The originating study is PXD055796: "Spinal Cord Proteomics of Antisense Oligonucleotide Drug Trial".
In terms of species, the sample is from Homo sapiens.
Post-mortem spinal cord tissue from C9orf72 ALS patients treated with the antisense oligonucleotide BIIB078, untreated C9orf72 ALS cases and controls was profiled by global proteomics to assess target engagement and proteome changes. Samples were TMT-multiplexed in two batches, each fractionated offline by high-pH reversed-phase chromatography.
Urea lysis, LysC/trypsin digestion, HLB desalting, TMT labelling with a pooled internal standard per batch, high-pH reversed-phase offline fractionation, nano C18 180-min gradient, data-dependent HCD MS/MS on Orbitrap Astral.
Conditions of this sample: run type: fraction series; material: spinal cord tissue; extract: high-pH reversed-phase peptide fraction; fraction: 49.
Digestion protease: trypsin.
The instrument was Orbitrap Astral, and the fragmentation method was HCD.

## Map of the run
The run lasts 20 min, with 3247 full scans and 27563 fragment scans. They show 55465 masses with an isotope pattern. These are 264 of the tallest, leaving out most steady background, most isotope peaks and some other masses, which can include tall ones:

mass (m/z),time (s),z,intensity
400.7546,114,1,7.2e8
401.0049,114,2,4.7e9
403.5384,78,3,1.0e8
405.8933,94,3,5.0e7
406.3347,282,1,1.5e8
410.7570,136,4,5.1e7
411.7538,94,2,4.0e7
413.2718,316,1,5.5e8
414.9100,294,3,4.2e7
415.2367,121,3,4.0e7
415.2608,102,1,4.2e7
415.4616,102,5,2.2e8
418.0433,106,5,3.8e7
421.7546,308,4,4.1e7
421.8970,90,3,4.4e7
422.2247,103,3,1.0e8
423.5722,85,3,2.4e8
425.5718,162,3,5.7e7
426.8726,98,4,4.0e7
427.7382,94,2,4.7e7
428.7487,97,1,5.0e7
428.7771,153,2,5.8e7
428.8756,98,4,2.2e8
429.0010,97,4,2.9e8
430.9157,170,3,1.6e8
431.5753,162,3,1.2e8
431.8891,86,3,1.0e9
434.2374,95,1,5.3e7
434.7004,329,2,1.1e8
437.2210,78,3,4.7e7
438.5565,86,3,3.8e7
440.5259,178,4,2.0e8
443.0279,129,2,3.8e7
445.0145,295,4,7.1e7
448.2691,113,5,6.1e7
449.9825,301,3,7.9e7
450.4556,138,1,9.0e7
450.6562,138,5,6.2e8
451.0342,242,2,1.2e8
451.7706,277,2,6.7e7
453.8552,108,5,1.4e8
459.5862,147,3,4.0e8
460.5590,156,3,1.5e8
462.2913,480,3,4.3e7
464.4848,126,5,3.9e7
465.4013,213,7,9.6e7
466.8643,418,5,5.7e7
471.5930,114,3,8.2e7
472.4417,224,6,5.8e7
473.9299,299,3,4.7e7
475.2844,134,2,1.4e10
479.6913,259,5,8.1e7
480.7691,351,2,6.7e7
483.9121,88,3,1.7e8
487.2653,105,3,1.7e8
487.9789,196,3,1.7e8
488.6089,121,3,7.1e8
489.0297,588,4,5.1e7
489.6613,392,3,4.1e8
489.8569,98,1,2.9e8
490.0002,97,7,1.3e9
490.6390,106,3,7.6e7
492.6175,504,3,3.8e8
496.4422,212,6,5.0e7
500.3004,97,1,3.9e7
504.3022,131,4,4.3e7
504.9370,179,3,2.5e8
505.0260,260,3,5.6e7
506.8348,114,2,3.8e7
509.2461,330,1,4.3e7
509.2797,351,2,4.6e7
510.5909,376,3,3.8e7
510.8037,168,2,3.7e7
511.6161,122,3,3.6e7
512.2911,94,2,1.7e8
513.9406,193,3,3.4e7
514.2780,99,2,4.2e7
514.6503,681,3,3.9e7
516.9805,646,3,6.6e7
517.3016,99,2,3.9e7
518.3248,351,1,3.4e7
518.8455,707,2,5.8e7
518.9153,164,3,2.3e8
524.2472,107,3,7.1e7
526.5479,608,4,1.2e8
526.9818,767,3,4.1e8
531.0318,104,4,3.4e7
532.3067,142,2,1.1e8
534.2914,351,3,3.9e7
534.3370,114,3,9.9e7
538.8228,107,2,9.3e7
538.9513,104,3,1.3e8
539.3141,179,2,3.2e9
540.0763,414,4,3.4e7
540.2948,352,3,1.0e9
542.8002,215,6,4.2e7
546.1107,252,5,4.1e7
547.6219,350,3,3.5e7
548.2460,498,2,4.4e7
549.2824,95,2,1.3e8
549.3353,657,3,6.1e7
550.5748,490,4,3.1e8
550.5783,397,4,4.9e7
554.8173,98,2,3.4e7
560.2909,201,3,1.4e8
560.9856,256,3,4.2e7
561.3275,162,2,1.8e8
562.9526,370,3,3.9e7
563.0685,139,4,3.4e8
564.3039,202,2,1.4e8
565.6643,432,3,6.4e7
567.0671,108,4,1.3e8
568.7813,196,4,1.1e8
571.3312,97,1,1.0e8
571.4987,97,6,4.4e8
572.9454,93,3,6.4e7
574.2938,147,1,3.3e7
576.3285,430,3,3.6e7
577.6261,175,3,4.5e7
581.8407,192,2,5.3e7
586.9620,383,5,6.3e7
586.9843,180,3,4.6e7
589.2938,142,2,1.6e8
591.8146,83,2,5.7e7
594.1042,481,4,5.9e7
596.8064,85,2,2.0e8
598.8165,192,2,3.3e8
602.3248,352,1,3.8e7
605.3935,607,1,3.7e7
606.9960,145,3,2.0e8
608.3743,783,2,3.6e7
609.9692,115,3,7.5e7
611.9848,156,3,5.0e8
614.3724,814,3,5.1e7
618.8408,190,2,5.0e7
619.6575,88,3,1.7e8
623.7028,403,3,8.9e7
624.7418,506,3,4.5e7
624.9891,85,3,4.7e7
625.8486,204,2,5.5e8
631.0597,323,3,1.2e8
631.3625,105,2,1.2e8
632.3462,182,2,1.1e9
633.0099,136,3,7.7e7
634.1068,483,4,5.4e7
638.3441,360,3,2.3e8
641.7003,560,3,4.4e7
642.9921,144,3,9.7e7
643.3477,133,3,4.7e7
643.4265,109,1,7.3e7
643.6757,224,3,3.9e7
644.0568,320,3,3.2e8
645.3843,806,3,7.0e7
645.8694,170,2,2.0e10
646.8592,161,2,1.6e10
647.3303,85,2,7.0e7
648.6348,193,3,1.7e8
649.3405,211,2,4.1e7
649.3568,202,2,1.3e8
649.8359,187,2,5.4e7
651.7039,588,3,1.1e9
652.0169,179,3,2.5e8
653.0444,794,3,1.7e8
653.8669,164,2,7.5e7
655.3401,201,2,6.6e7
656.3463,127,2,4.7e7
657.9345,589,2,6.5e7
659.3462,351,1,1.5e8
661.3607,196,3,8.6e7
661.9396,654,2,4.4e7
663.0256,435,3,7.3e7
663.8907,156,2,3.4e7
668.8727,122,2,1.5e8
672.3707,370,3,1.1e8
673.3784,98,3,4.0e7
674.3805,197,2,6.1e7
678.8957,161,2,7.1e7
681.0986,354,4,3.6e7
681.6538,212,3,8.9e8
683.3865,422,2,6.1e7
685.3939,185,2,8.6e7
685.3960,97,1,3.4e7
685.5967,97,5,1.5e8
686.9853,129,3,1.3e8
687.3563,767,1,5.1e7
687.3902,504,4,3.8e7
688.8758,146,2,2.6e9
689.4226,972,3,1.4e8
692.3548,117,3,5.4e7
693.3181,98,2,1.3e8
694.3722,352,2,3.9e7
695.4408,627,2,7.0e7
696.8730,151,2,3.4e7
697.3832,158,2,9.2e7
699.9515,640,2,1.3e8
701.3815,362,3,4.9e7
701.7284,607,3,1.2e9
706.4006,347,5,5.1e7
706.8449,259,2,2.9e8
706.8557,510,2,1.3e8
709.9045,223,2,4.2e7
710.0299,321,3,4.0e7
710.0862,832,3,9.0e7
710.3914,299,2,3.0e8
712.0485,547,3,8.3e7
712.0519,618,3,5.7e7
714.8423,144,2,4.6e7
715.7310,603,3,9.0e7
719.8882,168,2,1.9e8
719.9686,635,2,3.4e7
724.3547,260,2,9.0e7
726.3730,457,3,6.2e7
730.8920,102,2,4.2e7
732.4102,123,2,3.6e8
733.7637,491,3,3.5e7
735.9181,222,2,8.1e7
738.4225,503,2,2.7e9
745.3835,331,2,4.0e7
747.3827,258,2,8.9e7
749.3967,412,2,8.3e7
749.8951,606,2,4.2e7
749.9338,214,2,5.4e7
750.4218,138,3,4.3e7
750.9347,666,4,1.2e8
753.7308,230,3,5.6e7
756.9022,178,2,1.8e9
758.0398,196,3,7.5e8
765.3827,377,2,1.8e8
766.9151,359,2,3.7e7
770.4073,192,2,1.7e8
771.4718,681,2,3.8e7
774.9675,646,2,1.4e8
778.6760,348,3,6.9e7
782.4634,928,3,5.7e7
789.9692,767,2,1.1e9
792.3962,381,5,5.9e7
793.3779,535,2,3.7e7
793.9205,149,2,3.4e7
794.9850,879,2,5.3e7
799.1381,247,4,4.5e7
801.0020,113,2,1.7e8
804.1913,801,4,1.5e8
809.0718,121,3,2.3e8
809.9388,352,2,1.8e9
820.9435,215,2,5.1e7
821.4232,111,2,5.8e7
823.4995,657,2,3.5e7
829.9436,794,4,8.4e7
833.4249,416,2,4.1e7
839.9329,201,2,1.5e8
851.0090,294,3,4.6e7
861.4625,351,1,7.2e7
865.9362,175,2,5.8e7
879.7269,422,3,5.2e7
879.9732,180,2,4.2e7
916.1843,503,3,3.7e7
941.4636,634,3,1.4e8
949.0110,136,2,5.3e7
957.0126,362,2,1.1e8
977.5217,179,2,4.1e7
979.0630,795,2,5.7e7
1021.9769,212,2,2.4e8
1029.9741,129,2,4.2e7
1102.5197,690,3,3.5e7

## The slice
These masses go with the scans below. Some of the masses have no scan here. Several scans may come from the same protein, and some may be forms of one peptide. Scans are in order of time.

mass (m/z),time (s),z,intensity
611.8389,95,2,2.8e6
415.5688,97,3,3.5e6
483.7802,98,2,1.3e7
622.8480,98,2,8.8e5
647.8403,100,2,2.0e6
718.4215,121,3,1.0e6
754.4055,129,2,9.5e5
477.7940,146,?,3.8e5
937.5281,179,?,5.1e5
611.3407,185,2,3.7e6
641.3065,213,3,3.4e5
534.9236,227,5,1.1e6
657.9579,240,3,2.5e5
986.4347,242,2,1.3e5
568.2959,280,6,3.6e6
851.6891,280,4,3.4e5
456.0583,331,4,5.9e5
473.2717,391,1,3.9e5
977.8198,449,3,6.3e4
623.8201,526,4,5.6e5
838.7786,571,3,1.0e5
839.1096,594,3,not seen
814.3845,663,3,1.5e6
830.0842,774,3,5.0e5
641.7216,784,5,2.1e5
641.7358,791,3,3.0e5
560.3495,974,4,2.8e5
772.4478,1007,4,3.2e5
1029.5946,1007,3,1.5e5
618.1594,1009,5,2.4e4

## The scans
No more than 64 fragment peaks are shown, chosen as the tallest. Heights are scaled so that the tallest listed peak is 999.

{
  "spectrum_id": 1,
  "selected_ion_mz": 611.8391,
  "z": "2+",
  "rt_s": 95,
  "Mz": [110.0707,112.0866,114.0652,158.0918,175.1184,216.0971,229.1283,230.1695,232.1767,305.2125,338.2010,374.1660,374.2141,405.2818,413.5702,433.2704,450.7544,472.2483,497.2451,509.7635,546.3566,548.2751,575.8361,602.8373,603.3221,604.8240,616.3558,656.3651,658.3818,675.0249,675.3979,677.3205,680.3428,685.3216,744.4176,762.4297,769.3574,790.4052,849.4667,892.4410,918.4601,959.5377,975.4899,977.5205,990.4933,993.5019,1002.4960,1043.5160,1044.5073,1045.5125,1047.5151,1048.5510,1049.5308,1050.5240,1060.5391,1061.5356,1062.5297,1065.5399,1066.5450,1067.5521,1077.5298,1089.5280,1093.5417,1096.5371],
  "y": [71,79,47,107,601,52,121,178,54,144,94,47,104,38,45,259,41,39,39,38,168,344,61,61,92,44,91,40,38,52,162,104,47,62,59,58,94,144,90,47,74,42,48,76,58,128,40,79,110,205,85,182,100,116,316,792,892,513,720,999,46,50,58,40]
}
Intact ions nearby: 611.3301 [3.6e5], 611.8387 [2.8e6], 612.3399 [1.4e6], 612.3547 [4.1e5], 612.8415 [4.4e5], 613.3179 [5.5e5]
Proposed sequence: [+304.2071]-QLESSQAR
Conf.: secure, 99%
Interpreted peaks: {"y1": 175.1184, "y3": 374.2141, "y5": 548.2751, "y6": 677.3205, "y7": 790.4052, "b1": 433.2704, "b2": 546.3566, "b3": 675.3979, "b4": 762.4297, "b5": 849.4667, "b6": 977.5205, "b7": 1048.5510, "y1-NH3": 158.0918, "y2-NH3": 229.1283, "b4-H2O": 744.4176, "a1": 405.2818, "p-H2O++": 602.8373, "p-NH3++": 603.3221, "internal-SSQA": 374.1660, "imm R-NH3": 112.0866, "tag ion": 305.2125}

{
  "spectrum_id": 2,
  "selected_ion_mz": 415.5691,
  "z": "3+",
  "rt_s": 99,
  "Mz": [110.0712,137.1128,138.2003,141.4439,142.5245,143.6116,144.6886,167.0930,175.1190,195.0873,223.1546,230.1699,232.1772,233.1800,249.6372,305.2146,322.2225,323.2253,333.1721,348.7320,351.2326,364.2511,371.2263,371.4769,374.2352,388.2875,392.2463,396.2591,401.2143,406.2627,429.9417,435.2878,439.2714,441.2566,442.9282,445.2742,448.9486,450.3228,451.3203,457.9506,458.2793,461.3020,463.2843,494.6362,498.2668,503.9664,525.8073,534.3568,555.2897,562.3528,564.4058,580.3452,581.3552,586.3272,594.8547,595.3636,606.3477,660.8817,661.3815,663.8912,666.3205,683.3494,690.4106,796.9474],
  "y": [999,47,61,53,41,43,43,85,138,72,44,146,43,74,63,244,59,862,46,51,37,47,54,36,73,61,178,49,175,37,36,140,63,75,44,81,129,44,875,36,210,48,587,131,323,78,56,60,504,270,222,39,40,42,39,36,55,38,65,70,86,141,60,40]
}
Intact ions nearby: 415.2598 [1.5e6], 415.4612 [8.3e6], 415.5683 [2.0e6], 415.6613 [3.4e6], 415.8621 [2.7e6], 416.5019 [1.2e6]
Proposed sequence: [+304.2071]-SAVQGPPER
Conf.: secure, 99%
Interpreted peaks: {"y1": 175.1190, "y3": 401.2143, "y4": 498.2668, "y4++": 249.6372, "y5": 555.2897, "y6": 683.3494, "b1": 392.2463, "b2": 463.2843, "b3": 562.3528, "b4": 690.4106, "y6-NH3": 666.3205, "y6-H2O++": 333.1721, "b2-H2O": 445.2742, "a1": 364.2511, "a2": 435.2878, "a3": 534.3568, "tag ion": 305.2146}

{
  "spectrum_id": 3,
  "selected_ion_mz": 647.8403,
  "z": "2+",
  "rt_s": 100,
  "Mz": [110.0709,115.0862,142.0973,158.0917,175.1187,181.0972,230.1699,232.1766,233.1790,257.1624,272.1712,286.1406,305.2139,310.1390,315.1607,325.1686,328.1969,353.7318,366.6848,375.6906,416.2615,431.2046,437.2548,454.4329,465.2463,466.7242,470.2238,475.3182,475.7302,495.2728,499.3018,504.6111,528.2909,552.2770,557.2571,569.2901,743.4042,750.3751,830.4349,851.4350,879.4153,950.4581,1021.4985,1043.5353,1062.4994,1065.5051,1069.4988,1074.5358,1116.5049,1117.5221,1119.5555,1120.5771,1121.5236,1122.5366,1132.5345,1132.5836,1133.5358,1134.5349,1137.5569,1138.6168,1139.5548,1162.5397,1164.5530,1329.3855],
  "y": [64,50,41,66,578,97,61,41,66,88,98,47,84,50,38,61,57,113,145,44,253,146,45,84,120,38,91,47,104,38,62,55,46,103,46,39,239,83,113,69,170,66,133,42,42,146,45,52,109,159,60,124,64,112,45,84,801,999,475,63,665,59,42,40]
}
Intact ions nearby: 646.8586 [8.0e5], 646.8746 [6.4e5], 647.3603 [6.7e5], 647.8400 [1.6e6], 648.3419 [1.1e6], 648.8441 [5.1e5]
Proposed sequence: [+304.2071]-C[+57.0215]SPTEAAVR
Conf.: secure, 99%
Interpreted peaks: {"y1": 175.1187, "y4": 416.2615, "y7": 743.4042, "y8": 830.4349, "b1": 465.2463, "b2": 552.2770, "b4": 750.3751, "b5": 879.4153, "b6": 950.4581, "b7": 1021.4985, "y1-NH3": 158.0917, "y2-NH3": 257.1624, "y3-NH3": 328.1969, "a1": 437.2548, "internal-SPT": 286.1406, "internal-PTEAA": 470.2238, "internal-PTEAAV": 569.2901, "tag ion": 305.2139}

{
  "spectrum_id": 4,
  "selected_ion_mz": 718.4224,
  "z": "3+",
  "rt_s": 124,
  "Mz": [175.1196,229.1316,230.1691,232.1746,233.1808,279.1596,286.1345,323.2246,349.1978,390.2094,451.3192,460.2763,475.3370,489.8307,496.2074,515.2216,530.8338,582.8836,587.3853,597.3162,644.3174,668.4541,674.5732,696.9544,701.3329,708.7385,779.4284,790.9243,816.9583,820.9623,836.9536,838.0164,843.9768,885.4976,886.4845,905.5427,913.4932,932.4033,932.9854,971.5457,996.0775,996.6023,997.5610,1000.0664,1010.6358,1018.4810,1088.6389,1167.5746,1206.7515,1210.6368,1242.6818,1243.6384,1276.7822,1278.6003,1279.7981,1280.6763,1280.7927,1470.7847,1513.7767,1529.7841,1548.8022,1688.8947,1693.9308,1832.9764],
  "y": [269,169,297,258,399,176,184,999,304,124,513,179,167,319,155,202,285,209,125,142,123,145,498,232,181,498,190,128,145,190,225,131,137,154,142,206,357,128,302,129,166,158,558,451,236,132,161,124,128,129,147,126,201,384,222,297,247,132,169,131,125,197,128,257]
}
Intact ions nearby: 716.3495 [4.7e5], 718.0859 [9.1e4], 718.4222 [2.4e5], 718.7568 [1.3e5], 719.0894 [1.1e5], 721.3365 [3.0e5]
Proposed sequence: no peptide assigned

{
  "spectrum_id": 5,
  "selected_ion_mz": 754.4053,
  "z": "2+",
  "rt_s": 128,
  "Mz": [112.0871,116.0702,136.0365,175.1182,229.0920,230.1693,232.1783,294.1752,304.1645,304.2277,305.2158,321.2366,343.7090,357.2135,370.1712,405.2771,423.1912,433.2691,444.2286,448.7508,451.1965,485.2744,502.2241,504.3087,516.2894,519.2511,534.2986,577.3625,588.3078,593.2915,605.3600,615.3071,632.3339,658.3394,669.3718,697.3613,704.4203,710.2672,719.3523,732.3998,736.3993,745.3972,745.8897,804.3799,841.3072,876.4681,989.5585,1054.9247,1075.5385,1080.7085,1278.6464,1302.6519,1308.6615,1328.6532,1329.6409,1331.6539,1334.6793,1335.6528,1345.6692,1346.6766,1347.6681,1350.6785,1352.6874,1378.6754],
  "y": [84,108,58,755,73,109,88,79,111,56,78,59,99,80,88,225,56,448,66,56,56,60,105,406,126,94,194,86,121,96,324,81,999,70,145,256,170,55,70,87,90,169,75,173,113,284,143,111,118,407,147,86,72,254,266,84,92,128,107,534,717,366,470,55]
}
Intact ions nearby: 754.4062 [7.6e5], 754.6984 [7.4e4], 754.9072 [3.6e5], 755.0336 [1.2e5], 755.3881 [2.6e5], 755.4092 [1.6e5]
Proposed sequence: [+304.2071]-QATVGDINTER
Conf.: secure, 99%
Interpreted peaks: {"y1": 175.1182, "y2": 304.1645, "y4": 519.2511, "y5": 632.3339, "y7": 804.3799, "y10": 1075.5385, "b1": 433.2691, "b2": 504.3087, "b3": 605.3600, "b4": 704.4203, "b6": 876.4681, "b7": 989.5585, "y4-NH3": 502.2241, "y5-NH3": 615.3071, "a1": 405.2771, "a3": 577.3625, "p-H2O++": 745.3972, "p-NH3++": 745.8897, "imm R-NH3": 112.0871, "tag ion": 305.2158}

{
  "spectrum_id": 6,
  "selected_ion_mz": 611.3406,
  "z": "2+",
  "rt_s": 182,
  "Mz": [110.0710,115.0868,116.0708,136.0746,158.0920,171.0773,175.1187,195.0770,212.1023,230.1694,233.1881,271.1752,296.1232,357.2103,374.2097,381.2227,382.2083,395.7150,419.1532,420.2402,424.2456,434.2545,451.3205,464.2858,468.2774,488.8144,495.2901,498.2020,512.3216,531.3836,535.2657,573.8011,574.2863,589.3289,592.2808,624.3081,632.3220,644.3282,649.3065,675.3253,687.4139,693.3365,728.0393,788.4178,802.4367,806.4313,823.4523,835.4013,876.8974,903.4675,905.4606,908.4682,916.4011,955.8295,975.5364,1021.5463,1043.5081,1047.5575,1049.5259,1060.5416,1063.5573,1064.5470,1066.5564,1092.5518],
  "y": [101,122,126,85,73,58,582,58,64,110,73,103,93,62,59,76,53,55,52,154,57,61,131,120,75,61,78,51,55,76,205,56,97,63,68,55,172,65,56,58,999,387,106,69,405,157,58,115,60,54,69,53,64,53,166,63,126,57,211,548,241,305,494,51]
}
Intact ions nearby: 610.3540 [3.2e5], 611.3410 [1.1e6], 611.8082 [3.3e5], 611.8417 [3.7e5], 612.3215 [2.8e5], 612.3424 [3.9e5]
Proposed sequence: [+304.2071]-DDGTLQLR
Conf.: secure, 99%
Interpreted peaks: {"y1": 175.1187, "y6": 687.4139, "y7": 802.4367, "b1": 420.2402, "b2": 535.2657, "b3": 592.2808, "b4": 693.3365, "b7": 1047.5575, "y1-NH3": 158.0920, "y2-NH3": 271.1752, "y4-NH3": 512.3216, "b4-H2O": 675.3253, "b5-H2O": 788.4178}

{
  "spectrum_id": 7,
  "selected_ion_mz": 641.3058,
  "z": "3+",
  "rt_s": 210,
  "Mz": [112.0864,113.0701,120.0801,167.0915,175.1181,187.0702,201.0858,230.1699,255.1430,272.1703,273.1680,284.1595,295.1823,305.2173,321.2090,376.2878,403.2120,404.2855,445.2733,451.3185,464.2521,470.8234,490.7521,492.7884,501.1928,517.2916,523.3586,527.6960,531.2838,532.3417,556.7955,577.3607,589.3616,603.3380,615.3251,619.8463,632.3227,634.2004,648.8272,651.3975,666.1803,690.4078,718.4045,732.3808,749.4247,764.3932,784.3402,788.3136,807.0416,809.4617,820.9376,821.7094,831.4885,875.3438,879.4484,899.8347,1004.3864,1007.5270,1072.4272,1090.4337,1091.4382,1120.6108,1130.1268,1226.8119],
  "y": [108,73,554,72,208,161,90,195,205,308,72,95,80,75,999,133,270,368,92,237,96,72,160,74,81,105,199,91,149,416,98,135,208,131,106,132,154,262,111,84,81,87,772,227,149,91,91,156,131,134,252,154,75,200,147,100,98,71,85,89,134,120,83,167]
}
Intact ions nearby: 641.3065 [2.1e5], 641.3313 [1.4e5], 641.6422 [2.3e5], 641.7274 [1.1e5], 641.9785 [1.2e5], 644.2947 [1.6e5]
Proposed sequence: [+304.2071]-VQGELSESN[-17.0265]C[+57.0215]GAMPR
Conf.: favoured, 70%
Interpreted peaks: {"y1": 175.1181, "y2": 272.1703, "y3": 403.2120, "y7": 788.3136, "y8": 875.3438, "y9": 1004.3864, "y10": 1091.4382, "b1": 404.2855, "b2": 532.3417, "b3": 589.3616, "b4": 718.4045, "b5": 831.4885, "y2-NH3": 255.1430, "a1": 376.2878, "a4": 690.4078, "imm R-NH3": 112.0864}

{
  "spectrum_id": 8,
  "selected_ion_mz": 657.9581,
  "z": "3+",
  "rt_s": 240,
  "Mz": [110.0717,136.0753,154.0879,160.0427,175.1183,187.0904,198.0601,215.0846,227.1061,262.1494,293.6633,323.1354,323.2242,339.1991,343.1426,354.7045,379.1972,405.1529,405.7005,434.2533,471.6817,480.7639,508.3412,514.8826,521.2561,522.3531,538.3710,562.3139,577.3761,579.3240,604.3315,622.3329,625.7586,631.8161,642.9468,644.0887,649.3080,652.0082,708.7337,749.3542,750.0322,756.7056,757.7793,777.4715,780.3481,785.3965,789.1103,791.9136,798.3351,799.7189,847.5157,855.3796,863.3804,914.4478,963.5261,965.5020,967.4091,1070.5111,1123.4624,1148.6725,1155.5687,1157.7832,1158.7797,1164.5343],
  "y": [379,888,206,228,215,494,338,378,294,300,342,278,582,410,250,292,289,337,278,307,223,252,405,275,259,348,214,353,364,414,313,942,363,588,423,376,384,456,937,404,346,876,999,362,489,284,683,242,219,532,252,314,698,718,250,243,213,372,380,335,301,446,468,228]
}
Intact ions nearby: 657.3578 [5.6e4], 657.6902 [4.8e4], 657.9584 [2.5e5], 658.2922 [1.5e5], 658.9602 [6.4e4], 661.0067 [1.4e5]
Proposed sequence: [+304.2071]-ETSYEMM[+15.9949]MQC[+57.0215]VSR
Conf.: favoured, 65%
Alternatives: [+304.2071]-ETSYEM[+15.9949]MMQC[+57.0215]VSR [outside chance, 35%]
The doubt is over which residue is modified.
Interpreted peaks (first sequence): {"y1": 175.1183, "y2": 262.1494, "y4": 521.2561, "y5": 649.3080, "y6": 780.3481, "b1": 434.2533, "b3": 622.3329, "b4": 785.3965, "b5": 914.4478, "y7-CH4SO": 863.3804, "y9-CH4SO": 1123.4624, "b3-H2O": 604.3315, "imm Y": 136.0753}

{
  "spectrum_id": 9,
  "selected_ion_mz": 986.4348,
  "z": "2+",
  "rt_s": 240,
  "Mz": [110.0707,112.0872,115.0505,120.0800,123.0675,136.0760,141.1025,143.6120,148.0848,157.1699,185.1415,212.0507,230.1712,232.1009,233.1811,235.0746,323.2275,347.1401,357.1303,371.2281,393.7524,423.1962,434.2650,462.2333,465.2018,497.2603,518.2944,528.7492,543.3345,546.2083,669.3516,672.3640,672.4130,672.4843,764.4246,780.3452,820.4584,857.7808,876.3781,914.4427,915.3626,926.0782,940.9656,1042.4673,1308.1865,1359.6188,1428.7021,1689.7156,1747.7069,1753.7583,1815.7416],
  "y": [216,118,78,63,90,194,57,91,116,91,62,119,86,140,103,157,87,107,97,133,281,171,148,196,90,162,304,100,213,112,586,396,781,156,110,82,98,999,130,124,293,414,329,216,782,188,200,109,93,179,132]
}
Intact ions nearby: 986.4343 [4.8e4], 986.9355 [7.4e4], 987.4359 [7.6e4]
Proposed sequence: [+304.2071]-ETSYEM[+15.9949]MMQC[+57.0215]VSR
Conf.: uncertain, 45%
Alternatives: [+304.2071]-ETSYEMM[+15.9949]MQC[+57.0215]VSR [uncertain, 40%]
The doubt is over which residue is modified.
Interpreted peaks (first sequence): {"y6": 780.3452, "b1": 434.2650, "b5": 914.4427, "imm R-NH3": 112.0872, "imm Y": 136.0760}

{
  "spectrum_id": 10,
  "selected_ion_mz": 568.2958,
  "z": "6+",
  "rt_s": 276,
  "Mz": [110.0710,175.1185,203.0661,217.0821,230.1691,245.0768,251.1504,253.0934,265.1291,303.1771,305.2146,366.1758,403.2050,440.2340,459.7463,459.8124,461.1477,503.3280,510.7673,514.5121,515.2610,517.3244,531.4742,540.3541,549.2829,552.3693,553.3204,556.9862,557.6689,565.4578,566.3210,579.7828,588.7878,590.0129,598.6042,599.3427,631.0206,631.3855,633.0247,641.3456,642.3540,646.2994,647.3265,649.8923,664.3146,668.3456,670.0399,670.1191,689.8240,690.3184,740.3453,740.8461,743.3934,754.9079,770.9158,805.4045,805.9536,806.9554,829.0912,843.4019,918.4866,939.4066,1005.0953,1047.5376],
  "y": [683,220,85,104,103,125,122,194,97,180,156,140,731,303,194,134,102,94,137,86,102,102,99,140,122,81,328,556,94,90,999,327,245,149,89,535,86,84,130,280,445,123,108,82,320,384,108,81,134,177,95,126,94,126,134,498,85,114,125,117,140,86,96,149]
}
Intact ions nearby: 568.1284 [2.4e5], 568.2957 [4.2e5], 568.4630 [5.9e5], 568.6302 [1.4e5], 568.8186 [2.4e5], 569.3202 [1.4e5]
Proposed sequence: [+304.2071]-EDDSIRPFK[+304.2071]VETSDEEIHDLHQR with an M+1 precursor
Conf.: secure, 99%
Interpreted peaks: {"y1": 175.1185, "y2": 303.1771, "y3": 440.2340, "y4": 553.3204, "y5": 668.3456, "y6": 805.4045, "y6++": 403.2050, "y7": 918.4866, "y7++": 459.7463, "y8": 1047.5376, "y9++": 588.7878, "y10++": 646.2994, "y11++": 689.8240, "y12++": 740.3453, "b2": 549.2829, "b3": 664.3146, "b6++": 510.7673, "b9+++": 566.3210, "b10+++": 599.3427, "b11+++": 642.3540, "b14+++": 743.3934, "y8-H2O++": 515.2610, "y9-H2O++": 579.7828, "internal-DS": 203.0661, "internal-DE-CO": 217.0821, "internal-DE": 245.0768, "internal-IH": 251.1504, "internal-HD": 253.0934, "internal-IHD": 366.1758, "internal-SDEE": 461.1477, "imm H": 110.0710, "tag ion": 305.2146, "y12++ 13C": 740.8461}

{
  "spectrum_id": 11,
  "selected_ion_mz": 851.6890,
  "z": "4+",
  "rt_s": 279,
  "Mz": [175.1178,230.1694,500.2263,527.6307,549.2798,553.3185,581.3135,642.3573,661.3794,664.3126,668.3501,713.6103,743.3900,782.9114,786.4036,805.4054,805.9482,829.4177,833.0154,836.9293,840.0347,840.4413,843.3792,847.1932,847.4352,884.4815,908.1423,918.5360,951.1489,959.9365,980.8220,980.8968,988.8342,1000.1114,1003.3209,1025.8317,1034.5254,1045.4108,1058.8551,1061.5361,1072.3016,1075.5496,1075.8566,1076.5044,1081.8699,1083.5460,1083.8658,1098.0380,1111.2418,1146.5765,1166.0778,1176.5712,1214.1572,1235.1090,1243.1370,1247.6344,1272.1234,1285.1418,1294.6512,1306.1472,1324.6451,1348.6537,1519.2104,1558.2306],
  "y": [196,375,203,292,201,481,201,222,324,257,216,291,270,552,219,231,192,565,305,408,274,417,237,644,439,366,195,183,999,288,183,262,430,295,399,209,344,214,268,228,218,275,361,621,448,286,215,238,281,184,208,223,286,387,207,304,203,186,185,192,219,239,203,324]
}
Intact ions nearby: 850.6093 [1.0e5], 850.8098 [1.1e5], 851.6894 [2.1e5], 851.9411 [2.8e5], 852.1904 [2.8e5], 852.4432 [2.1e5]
Proposed sequence: [+304.2071]-EDDSIRPFK[+304.2071]VETSDEEIHDLHQR
Conf.: secure, 99%
Interpreted peaks: {"y1": 175.1178, "y4": 553.3185, "y5": 668.3501, "y6": 805.4054, "y9": 1176.5712, "y18+++": 847.4352, "b2": 549.2798, "b3": 664.3126, "b11+++": 642.3573, "b14+++": 743.3900, "b15+++": 786.4036, "b16+++": 829.4177, "b19+++": 951.1489, "b20+++": 988.8342, "b21+++": 1034.5254, "y15-H2O++": 1061.5361, "b8-NH3": 1247.6344, "b16-NH3++": 1235.1090, "p-H2O++++": 847.1932}

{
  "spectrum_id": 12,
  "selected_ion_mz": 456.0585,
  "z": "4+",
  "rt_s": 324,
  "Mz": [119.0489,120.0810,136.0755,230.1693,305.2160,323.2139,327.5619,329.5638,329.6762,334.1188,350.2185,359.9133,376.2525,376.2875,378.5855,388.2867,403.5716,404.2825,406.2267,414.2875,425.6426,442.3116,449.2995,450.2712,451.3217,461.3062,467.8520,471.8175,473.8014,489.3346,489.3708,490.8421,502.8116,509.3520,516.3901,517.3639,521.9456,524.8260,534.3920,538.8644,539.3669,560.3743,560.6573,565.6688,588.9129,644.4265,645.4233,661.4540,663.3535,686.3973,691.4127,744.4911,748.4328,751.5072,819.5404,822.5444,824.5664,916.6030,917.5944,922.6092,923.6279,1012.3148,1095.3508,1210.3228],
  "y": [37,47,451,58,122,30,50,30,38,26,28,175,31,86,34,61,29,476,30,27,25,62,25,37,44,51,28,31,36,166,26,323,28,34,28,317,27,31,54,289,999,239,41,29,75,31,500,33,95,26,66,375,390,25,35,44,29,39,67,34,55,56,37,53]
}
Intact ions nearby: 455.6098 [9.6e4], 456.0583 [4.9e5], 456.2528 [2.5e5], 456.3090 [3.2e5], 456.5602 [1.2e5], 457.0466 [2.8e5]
Proposed sequence: [+304.2071]-VIQVPPK[+304.2071]K[+304.2071]
Conf.: secure, 99%
Interpreted peaks: {"y1": 451.3217, "y2++": 442.3116, "y3++": 490.8421, "y3+++": 327.5619, "y4++": 539.3669, "y4+++": 359.9133, "b1": 404.2825, "b2": 517.3639, "b3": 645.4233, "b4": 744.4911, "a1": 376.2875, "a2": 489.3708, "tag ion": 305.2160}

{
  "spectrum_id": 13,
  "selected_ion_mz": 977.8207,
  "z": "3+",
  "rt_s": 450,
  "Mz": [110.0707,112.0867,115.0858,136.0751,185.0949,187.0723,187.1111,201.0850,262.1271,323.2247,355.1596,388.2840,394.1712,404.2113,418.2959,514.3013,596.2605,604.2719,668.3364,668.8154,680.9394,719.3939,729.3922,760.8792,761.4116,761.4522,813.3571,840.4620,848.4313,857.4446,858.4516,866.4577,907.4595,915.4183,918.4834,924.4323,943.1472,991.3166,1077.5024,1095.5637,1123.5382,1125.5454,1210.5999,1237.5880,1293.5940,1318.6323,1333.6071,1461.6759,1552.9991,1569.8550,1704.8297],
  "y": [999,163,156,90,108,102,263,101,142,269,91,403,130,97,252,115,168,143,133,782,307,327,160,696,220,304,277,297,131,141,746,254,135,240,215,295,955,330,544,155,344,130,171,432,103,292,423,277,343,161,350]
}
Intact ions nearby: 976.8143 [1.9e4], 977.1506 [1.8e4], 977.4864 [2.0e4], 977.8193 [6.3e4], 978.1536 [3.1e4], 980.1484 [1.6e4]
Proposed sequence: unknown

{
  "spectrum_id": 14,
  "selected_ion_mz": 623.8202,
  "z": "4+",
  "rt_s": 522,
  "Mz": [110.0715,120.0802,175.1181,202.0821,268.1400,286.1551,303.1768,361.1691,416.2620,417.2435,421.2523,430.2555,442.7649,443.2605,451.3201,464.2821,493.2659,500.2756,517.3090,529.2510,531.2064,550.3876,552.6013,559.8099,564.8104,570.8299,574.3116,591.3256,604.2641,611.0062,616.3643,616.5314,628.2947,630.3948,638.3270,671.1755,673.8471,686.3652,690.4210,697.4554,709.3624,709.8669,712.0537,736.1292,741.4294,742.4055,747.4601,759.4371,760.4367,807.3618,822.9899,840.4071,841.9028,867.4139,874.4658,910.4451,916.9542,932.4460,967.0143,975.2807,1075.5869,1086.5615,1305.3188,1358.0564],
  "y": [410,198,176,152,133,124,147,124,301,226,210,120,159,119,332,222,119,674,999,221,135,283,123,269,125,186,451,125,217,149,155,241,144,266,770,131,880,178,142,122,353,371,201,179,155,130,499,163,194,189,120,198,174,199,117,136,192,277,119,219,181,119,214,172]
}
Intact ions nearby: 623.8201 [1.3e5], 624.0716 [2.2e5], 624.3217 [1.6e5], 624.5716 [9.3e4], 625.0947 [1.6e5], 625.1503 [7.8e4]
Proposed sequence: [+304.2071]-VETLHDFEAANSDELTLQR
Conf.: secure, 99%
Interpreted peaks: {"y1": 175.1181, "y2": 303.1768, "y3": 416.2620, "y4": 517.3090, "y5": 630.3948, "y6": 759.4371, "y7": 874.4658, "b4": 747.4601, "b5++": 442.7649, "b6++": 500.2756, "b8++": 638.3270, "b9++": 673.8471, "b10++": 709.3624, "b13++": 867.4139, "y2-NH3": 286.1551, "y6-H2O": 741.4294, "y6-NH3": 742.4055, "b3-H2O": 616.3643, "b7-H2O++": 564.8104, "b17-H2O++": 1086.5615, "internal-NS": 202.0821, "imm H": 110.0715, "imm F": 120.0802, "b10++ 13C": 709.8669}

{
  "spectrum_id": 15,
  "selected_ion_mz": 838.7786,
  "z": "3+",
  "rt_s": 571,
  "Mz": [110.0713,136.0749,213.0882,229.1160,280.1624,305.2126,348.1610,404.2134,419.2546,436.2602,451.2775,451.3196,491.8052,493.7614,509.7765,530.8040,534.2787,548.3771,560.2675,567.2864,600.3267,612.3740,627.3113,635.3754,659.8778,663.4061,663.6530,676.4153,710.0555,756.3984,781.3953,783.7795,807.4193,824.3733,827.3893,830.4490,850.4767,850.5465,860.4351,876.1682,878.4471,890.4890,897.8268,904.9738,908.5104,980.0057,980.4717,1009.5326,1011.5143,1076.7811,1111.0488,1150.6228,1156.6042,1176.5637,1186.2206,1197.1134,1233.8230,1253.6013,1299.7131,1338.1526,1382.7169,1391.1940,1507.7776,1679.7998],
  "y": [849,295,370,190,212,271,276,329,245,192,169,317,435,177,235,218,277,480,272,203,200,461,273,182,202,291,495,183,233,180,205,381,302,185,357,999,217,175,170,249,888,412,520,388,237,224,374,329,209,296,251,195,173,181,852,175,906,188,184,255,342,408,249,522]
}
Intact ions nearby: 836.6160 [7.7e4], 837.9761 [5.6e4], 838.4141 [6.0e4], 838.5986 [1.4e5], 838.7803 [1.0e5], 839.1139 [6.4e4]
Proposed sequence: [+304.2071]-NTGTEAPDYLATVDVDPK[+304.2071]
Conf.: probable, 90%
Interpreted peaks: {"y1": 451.3196, "y2": 548.3771, "y3": 663.4061, "b1": 419.2546, "b5": 807.4193, "b6": 878.4471, "b9": 1253.6013, "y7-NH3++": 530.8040, "b6-H2O": 860.4351, "imm Y": 136.0749, "tag ion": 305.2126}

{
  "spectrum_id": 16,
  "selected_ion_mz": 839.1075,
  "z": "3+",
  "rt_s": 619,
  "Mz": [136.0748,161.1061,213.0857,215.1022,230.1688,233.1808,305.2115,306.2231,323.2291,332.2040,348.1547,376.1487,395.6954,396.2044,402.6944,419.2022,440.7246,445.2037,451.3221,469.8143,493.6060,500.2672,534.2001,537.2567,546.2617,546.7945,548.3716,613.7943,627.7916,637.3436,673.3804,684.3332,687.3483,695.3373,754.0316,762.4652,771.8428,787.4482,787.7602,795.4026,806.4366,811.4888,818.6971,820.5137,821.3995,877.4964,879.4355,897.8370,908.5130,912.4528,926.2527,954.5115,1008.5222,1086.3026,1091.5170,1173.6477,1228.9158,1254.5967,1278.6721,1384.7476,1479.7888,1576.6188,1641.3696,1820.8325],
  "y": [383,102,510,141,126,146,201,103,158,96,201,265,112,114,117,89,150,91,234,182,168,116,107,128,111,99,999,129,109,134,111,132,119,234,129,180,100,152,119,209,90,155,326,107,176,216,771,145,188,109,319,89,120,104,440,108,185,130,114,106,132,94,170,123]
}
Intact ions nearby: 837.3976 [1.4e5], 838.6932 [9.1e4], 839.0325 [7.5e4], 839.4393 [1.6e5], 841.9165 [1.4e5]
Against scan 15, the neutral mass is about 0.99 Da heavier. Shared peaks include scan 15's y1 and y2. Shifted by that mass: that scan's b6 to 879.4355, b9 to 1254.5967.
Proposed sequence: [+304.2071]-N[+0.9840]TGTEAPDYLATVDVDPK[+304.2071]
Conf.: probable, 85%
Interpreted peaks: {"y1": 451.3221, "y2": 548.3716, "y3++": 332.2040, "y4": 762.4652, "y5": 877.4964, "b6": 879.4355, "b8": 1091.5170, "b9": 1254.5967, "internal-PDY": 376.1487, "imm Y": 136.0748}

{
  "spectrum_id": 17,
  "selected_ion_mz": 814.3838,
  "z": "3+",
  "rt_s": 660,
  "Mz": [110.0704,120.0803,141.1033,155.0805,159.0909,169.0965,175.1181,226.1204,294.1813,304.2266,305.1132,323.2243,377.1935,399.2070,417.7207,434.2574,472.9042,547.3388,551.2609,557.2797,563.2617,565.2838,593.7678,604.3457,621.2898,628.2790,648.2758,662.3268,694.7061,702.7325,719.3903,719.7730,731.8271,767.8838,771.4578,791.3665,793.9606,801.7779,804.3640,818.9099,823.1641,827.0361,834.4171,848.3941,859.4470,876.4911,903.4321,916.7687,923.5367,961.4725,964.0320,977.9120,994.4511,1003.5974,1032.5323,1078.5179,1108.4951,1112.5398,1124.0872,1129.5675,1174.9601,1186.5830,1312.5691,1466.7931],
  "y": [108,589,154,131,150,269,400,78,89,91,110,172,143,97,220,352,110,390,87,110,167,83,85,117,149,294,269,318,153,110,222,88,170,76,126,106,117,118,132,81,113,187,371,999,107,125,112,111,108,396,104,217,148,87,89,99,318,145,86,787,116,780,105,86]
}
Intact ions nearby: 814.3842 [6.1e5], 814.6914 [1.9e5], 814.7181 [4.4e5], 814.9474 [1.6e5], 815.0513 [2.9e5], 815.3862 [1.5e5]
Proposed sequence: [+304.2071]-ELGDDC[+57.0215]NFGPALGEVGEAMR
Conf.: secure, 99%
Interpreted peaks: {"y1": 175.1181, "y3": 377.1935, "y5": 563.2617, "y6": 662.3268, "y7": 791.3665, "y8": 848.3941, "y9": 961.4725, "y10": 1032.5323, "y11": 1129.5675, "y11++": 565.2838, "y12": 1186.5830, "y15++": 804.3640, "b1": 434.2574, "b2": 547.3388, "b4": 719.3903, "b5": 834.4171, "b6": 994.4511, "b7": 1108.4951, "b9": 1312.5691, "y11-NH3": 1112.5398, "internal-PA-CO": 141.1033, "internal-GP": 155.0805, "internal-PA": 169.0965, "imm F": 120.0803}

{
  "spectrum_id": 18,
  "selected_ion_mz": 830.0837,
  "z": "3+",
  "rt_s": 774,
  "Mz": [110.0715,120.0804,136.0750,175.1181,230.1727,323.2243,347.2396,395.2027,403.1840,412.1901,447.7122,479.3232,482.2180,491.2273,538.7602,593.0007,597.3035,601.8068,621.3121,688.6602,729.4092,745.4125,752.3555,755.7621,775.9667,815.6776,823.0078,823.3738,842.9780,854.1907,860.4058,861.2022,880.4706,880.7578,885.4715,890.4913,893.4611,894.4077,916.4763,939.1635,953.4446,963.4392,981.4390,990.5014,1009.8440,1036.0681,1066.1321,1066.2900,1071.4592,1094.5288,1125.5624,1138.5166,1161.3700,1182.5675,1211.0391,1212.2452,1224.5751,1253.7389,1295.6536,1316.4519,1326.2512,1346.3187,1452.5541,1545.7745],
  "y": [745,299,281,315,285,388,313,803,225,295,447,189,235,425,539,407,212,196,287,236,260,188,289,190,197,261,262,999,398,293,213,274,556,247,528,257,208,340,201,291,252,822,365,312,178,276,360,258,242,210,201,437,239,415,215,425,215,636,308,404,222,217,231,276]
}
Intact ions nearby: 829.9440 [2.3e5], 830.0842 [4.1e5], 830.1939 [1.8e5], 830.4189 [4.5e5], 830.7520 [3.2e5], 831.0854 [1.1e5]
Proposed sequence: [+304.2071]-GGSDSDASLVITDLTLEDYGR
Conf.: secure, 99%
Interpreted peaks: {"y1": 175.1181, "y3": 395.2027, "y6": 752.3555, "y10": 1182.5675, "y11": 1295.6536, "b4": 621.3121, "b6": 823.3738, "b7": 894.4077, "b8": 981.4390, "b9": 1094.5288, "b8-H2O": 963.4392, "a8": 953.4446, "imm Y": 136.0750}

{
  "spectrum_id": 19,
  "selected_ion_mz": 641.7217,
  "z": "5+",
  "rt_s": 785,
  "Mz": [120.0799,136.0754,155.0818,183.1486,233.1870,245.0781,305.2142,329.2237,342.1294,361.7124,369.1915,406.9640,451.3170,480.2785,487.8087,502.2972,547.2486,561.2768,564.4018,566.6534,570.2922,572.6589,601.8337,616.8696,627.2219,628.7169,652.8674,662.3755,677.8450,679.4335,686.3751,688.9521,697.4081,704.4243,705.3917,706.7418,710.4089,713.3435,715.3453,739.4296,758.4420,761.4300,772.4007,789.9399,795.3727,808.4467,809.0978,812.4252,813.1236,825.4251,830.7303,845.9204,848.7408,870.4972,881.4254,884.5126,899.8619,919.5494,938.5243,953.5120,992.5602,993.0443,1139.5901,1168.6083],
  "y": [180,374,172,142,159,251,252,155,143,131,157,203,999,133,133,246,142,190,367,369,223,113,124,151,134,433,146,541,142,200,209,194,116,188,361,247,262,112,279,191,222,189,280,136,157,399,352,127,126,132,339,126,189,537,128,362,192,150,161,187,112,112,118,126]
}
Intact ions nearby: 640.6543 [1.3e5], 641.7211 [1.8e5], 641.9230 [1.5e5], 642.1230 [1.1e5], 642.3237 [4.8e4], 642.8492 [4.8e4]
Proposed sequence: [+304.2071]-LDEYLNSPLPDEIDENSM[+15.9949]EDIK[+304.2071] with an M+1 precursor
Conf.: favoured, 80%
Interpreted peaks: {"y1": 451.3170, "y2": 564.4018, "y3": 679.4335, "b3": 662.3755, "b4": 825.4251, "b5": 938.5243, "b7": 1139.5901, "y7-NH3++": 570.2922, "internal-PDE": 342.1294, "imm Y": 136.0754, "tag ion": 305.2142}

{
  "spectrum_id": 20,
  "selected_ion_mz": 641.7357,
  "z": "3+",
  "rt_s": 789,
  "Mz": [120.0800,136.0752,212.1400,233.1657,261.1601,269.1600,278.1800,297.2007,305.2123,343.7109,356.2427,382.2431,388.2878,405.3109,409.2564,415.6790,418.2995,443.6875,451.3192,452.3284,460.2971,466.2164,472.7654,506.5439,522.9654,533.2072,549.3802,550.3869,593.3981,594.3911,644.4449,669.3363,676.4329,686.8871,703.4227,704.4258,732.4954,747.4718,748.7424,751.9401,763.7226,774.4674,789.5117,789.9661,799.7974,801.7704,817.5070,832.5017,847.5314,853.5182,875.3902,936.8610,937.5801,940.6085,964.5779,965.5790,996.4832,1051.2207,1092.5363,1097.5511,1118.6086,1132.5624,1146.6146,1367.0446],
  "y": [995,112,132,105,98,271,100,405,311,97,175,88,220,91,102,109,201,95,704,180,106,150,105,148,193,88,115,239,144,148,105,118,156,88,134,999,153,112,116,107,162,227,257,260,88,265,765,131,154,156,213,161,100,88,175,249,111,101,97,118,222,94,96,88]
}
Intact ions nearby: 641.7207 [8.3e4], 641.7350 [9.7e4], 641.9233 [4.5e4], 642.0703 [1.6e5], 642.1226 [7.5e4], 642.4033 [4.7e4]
Proposed sequence: [+304.2071]-LTGQLFLGGS[-18.0106]IVK[+304.2071]
Conf.: probable, 85%
Interpreted peaks: {"y1": 451.3192, "y2": 550.3869, "y4": 732.4954, "y5": 789.5117, "b1": 418.2995, "b4": 704.4258, "b5": 817.5070, "b6": 964.5779, "a4": 676.4329, "imm F": 120.0800, "tag ion": 305.2123}

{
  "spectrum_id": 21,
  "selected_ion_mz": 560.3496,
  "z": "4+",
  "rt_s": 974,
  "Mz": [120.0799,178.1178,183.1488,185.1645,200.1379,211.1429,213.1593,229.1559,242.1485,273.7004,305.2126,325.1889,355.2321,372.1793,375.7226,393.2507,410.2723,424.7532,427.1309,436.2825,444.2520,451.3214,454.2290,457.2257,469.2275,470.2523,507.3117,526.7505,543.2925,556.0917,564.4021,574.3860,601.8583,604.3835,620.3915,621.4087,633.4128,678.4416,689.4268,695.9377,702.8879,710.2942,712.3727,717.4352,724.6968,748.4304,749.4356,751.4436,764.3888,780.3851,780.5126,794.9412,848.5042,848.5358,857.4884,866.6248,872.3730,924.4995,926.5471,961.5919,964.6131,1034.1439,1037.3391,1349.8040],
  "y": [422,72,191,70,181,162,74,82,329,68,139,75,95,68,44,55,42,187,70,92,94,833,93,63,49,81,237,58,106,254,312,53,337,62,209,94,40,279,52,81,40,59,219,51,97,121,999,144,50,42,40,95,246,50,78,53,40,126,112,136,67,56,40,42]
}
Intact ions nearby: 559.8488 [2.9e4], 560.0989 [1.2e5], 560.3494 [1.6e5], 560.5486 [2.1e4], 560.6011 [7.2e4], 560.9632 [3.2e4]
Proposed sequence: [+304.2071]-TTLEVLQLFPINIK[+304.2071] with an M+1 precursor
Conf.: secure, 99%
Interpreted peaks: {"y1": 451.3214, "y2": 564.4021, "y3": 678.4416, "b2": 507.3117, "b3": 620.3915, "b4": 749.4356, "b5": 848.5042, "b6": 961.5919, "b9": 1349.8040, "y5-NH3++": 436.2825, "internal-PI-CO": 183.1488, "internal-VL-CO": 185.1645, "internal-PI": 211.1429, "internal-VL": 213.1593, "internal-LQ": 242.1485, "internal-PIN": 325.1889, "internal-LQL": 355.2321, "imm F": 120.0799, "tag ion": 305.2126}

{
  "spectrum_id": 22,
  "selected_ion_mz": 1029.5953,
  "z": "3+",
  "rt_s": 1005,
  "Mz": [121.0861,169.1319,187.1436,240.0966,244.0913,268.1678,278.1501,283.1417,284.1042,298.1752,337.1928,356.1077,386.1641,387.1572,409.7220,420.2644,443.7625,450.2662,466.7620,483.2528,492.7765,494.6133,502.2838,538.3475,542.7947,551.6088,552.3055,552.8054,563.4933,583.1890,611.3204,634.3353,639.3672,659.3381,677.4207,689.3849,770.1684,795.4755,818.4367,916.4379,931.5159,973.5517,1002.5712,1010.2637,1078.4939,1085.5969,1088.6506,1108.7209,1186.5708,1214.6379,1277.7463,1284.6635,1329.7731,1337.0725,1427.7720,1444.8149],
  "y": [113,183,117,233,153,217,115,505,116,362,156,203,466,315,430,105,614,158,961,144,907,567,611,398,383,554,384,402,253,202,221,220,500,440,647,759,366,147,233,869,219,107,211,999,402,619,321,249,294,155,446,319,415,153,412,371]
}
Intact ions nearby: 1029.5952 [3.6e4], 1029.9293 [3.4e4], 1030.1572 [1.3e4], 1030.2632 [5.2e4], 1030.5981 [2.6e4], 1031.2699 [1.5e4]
Proposed sequence: [+304.2071]-NAAQELATLLLSLPAPASVQQQSK[+304.2071]
Conf.: probable, 90%
Interpreted peaks: {"y2": 538.3475, "y11": 1444.8149, "b4": 689.3849, "b5": 818.4367, "b6": 931.5159, "b7": 1002.5712, "b10": 1329.7731, "y11-NH3": 1427.7720, "b8-H2O": 1085.5969}

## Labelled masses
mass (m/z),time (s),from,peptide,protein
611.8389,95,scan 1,[+304.2071]-QLESSQAR,UBR4
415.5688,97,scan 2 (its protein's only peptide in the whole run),[+304.2071]-SAVQGPPER,IGHA1 (or a close relative) (rests on one peptide)
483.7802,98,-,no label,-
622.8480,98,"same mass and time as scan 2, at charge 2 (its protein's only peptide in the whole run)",[+304.2071]-SAVQGPPER,IGHA1 (or a close relative) (rests on one peptide)
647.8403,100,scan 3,[+304.2071]-C[+57.0215]SPTEAAVR,HAPLN1
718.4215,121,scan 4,no label,-
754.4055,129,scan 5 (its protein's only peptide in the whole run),[+304.2071]-QATVGDINTER,DBI (rests on one peptide)
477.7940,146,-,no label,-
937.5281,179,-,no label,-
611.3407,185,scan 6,[+304.2071]-DDGTLQLR,CNTNAP1
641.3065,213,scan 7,[+304.2071]-VQGELSESN[-17.0265]C[+57.0215]GAMPR (uncertain),"CNTNAP1, if the peptide is right"
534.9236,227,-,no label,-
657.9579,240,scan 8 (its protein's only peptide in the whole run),[+304.2071]-ETSYEMM[+15.9949]MQC[+57.0215]VSR (site uncertain),MTCH1 (rests on one peptide)
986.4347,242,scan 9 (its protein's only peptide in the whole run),[+304.2071]-ETSYEM[+15.9949]MMQC[+57.0215]VSR (site uncertain),MTCH1 (rests on one peptide)
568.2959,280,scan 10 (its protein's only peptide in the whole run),[+304.2071]-EDDSIRPFK[+304.2071]VETSDEEIHDLHQR with an M+1 precursor,EPHX1 (rests on one peptide)
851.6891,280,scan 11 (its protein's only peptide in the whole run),[+304.2071]-EDDSIRPFK[+304.2071]VETSDEEIHDLHQR,EPHX1 (rests on one peptide)
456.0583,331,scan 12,[+304.2071]-VIQVPPK[+304.2071]K[+304.2071],SELENBP1
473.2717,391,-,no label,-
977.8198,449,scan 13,no label,-
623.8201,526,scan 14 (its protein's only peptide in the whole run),[+304.2071]-VETLHDFEAANSDELTLQR,AMPH (rests on one peptide)
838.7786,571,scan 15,[+304.2071]-NTGTEAPDYLATVDVDPK[+304.2071],SELENBP1
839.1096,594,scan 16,[+304.2071]-N[+0.9840]TGTEAPDYLATVDVDPK[+304.2071],SELENBP1
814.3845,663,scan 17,[+304.2071]-ELGDDC[+57.0215]NFGPALGEVGEAMR,SH3GL2
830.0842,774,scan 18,[+304.2071]-GGSDSDASLVITDLTLEDYGR,HAPLN1
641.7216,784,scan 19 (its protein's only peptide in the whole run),[+304.2071]-LDEYLNSPLPDEIDENSM[+15.9949]EDIK[+304.2071] with an M+1 precursor (uncertain),"CLIC4, if the peptide is right (rests on one peptide)"
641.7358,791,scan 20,[+304.2071]-LTGQLFLGGS[-18.0106]IVK[+304.2071],SELENBP1
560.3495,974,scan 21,[+304.2071]-TTLEVLQLFPINIK[+304.2071] with an M+1 precursor,UBR4
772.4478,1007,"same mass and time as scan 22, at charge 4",[+304.2071]-NAAQELATLLLSLPAPASVQQQSK[+304.2071],UBR4
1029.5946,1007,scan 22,[+304.2071]-NAAQELATLLLSLPAPASVQQQSK[+304.2071],UBR4
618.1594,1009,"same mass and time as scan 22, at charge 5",[+304.2071]-NAAQELATLLLSLPAPASVQQQSK[+304.2071],UBR4

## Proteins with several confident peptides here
- Scans 1, 21 and 22: 3 peptides of E3 ubiquitin-protein ligase UBR4 (UBR4, Q5T4S7). These scans cover residues 1387-1394, 2139-2152 and 2503-2526 of its 5183 residues.
- Scans 3 and 18: 2 peptides of Hyaluronan and proteoglycan link protein 1 (HAPLN1, P10915). These scans cover residues 116-136 and 325-333 of its 354 residues.
- Scans 12, 15, 16 and 20: 3 peptides of Methanethiol oxidase (SELENBP1, Q13228). These scans cover residues 35-52, 290-297 and 345-357 of its 472 residues.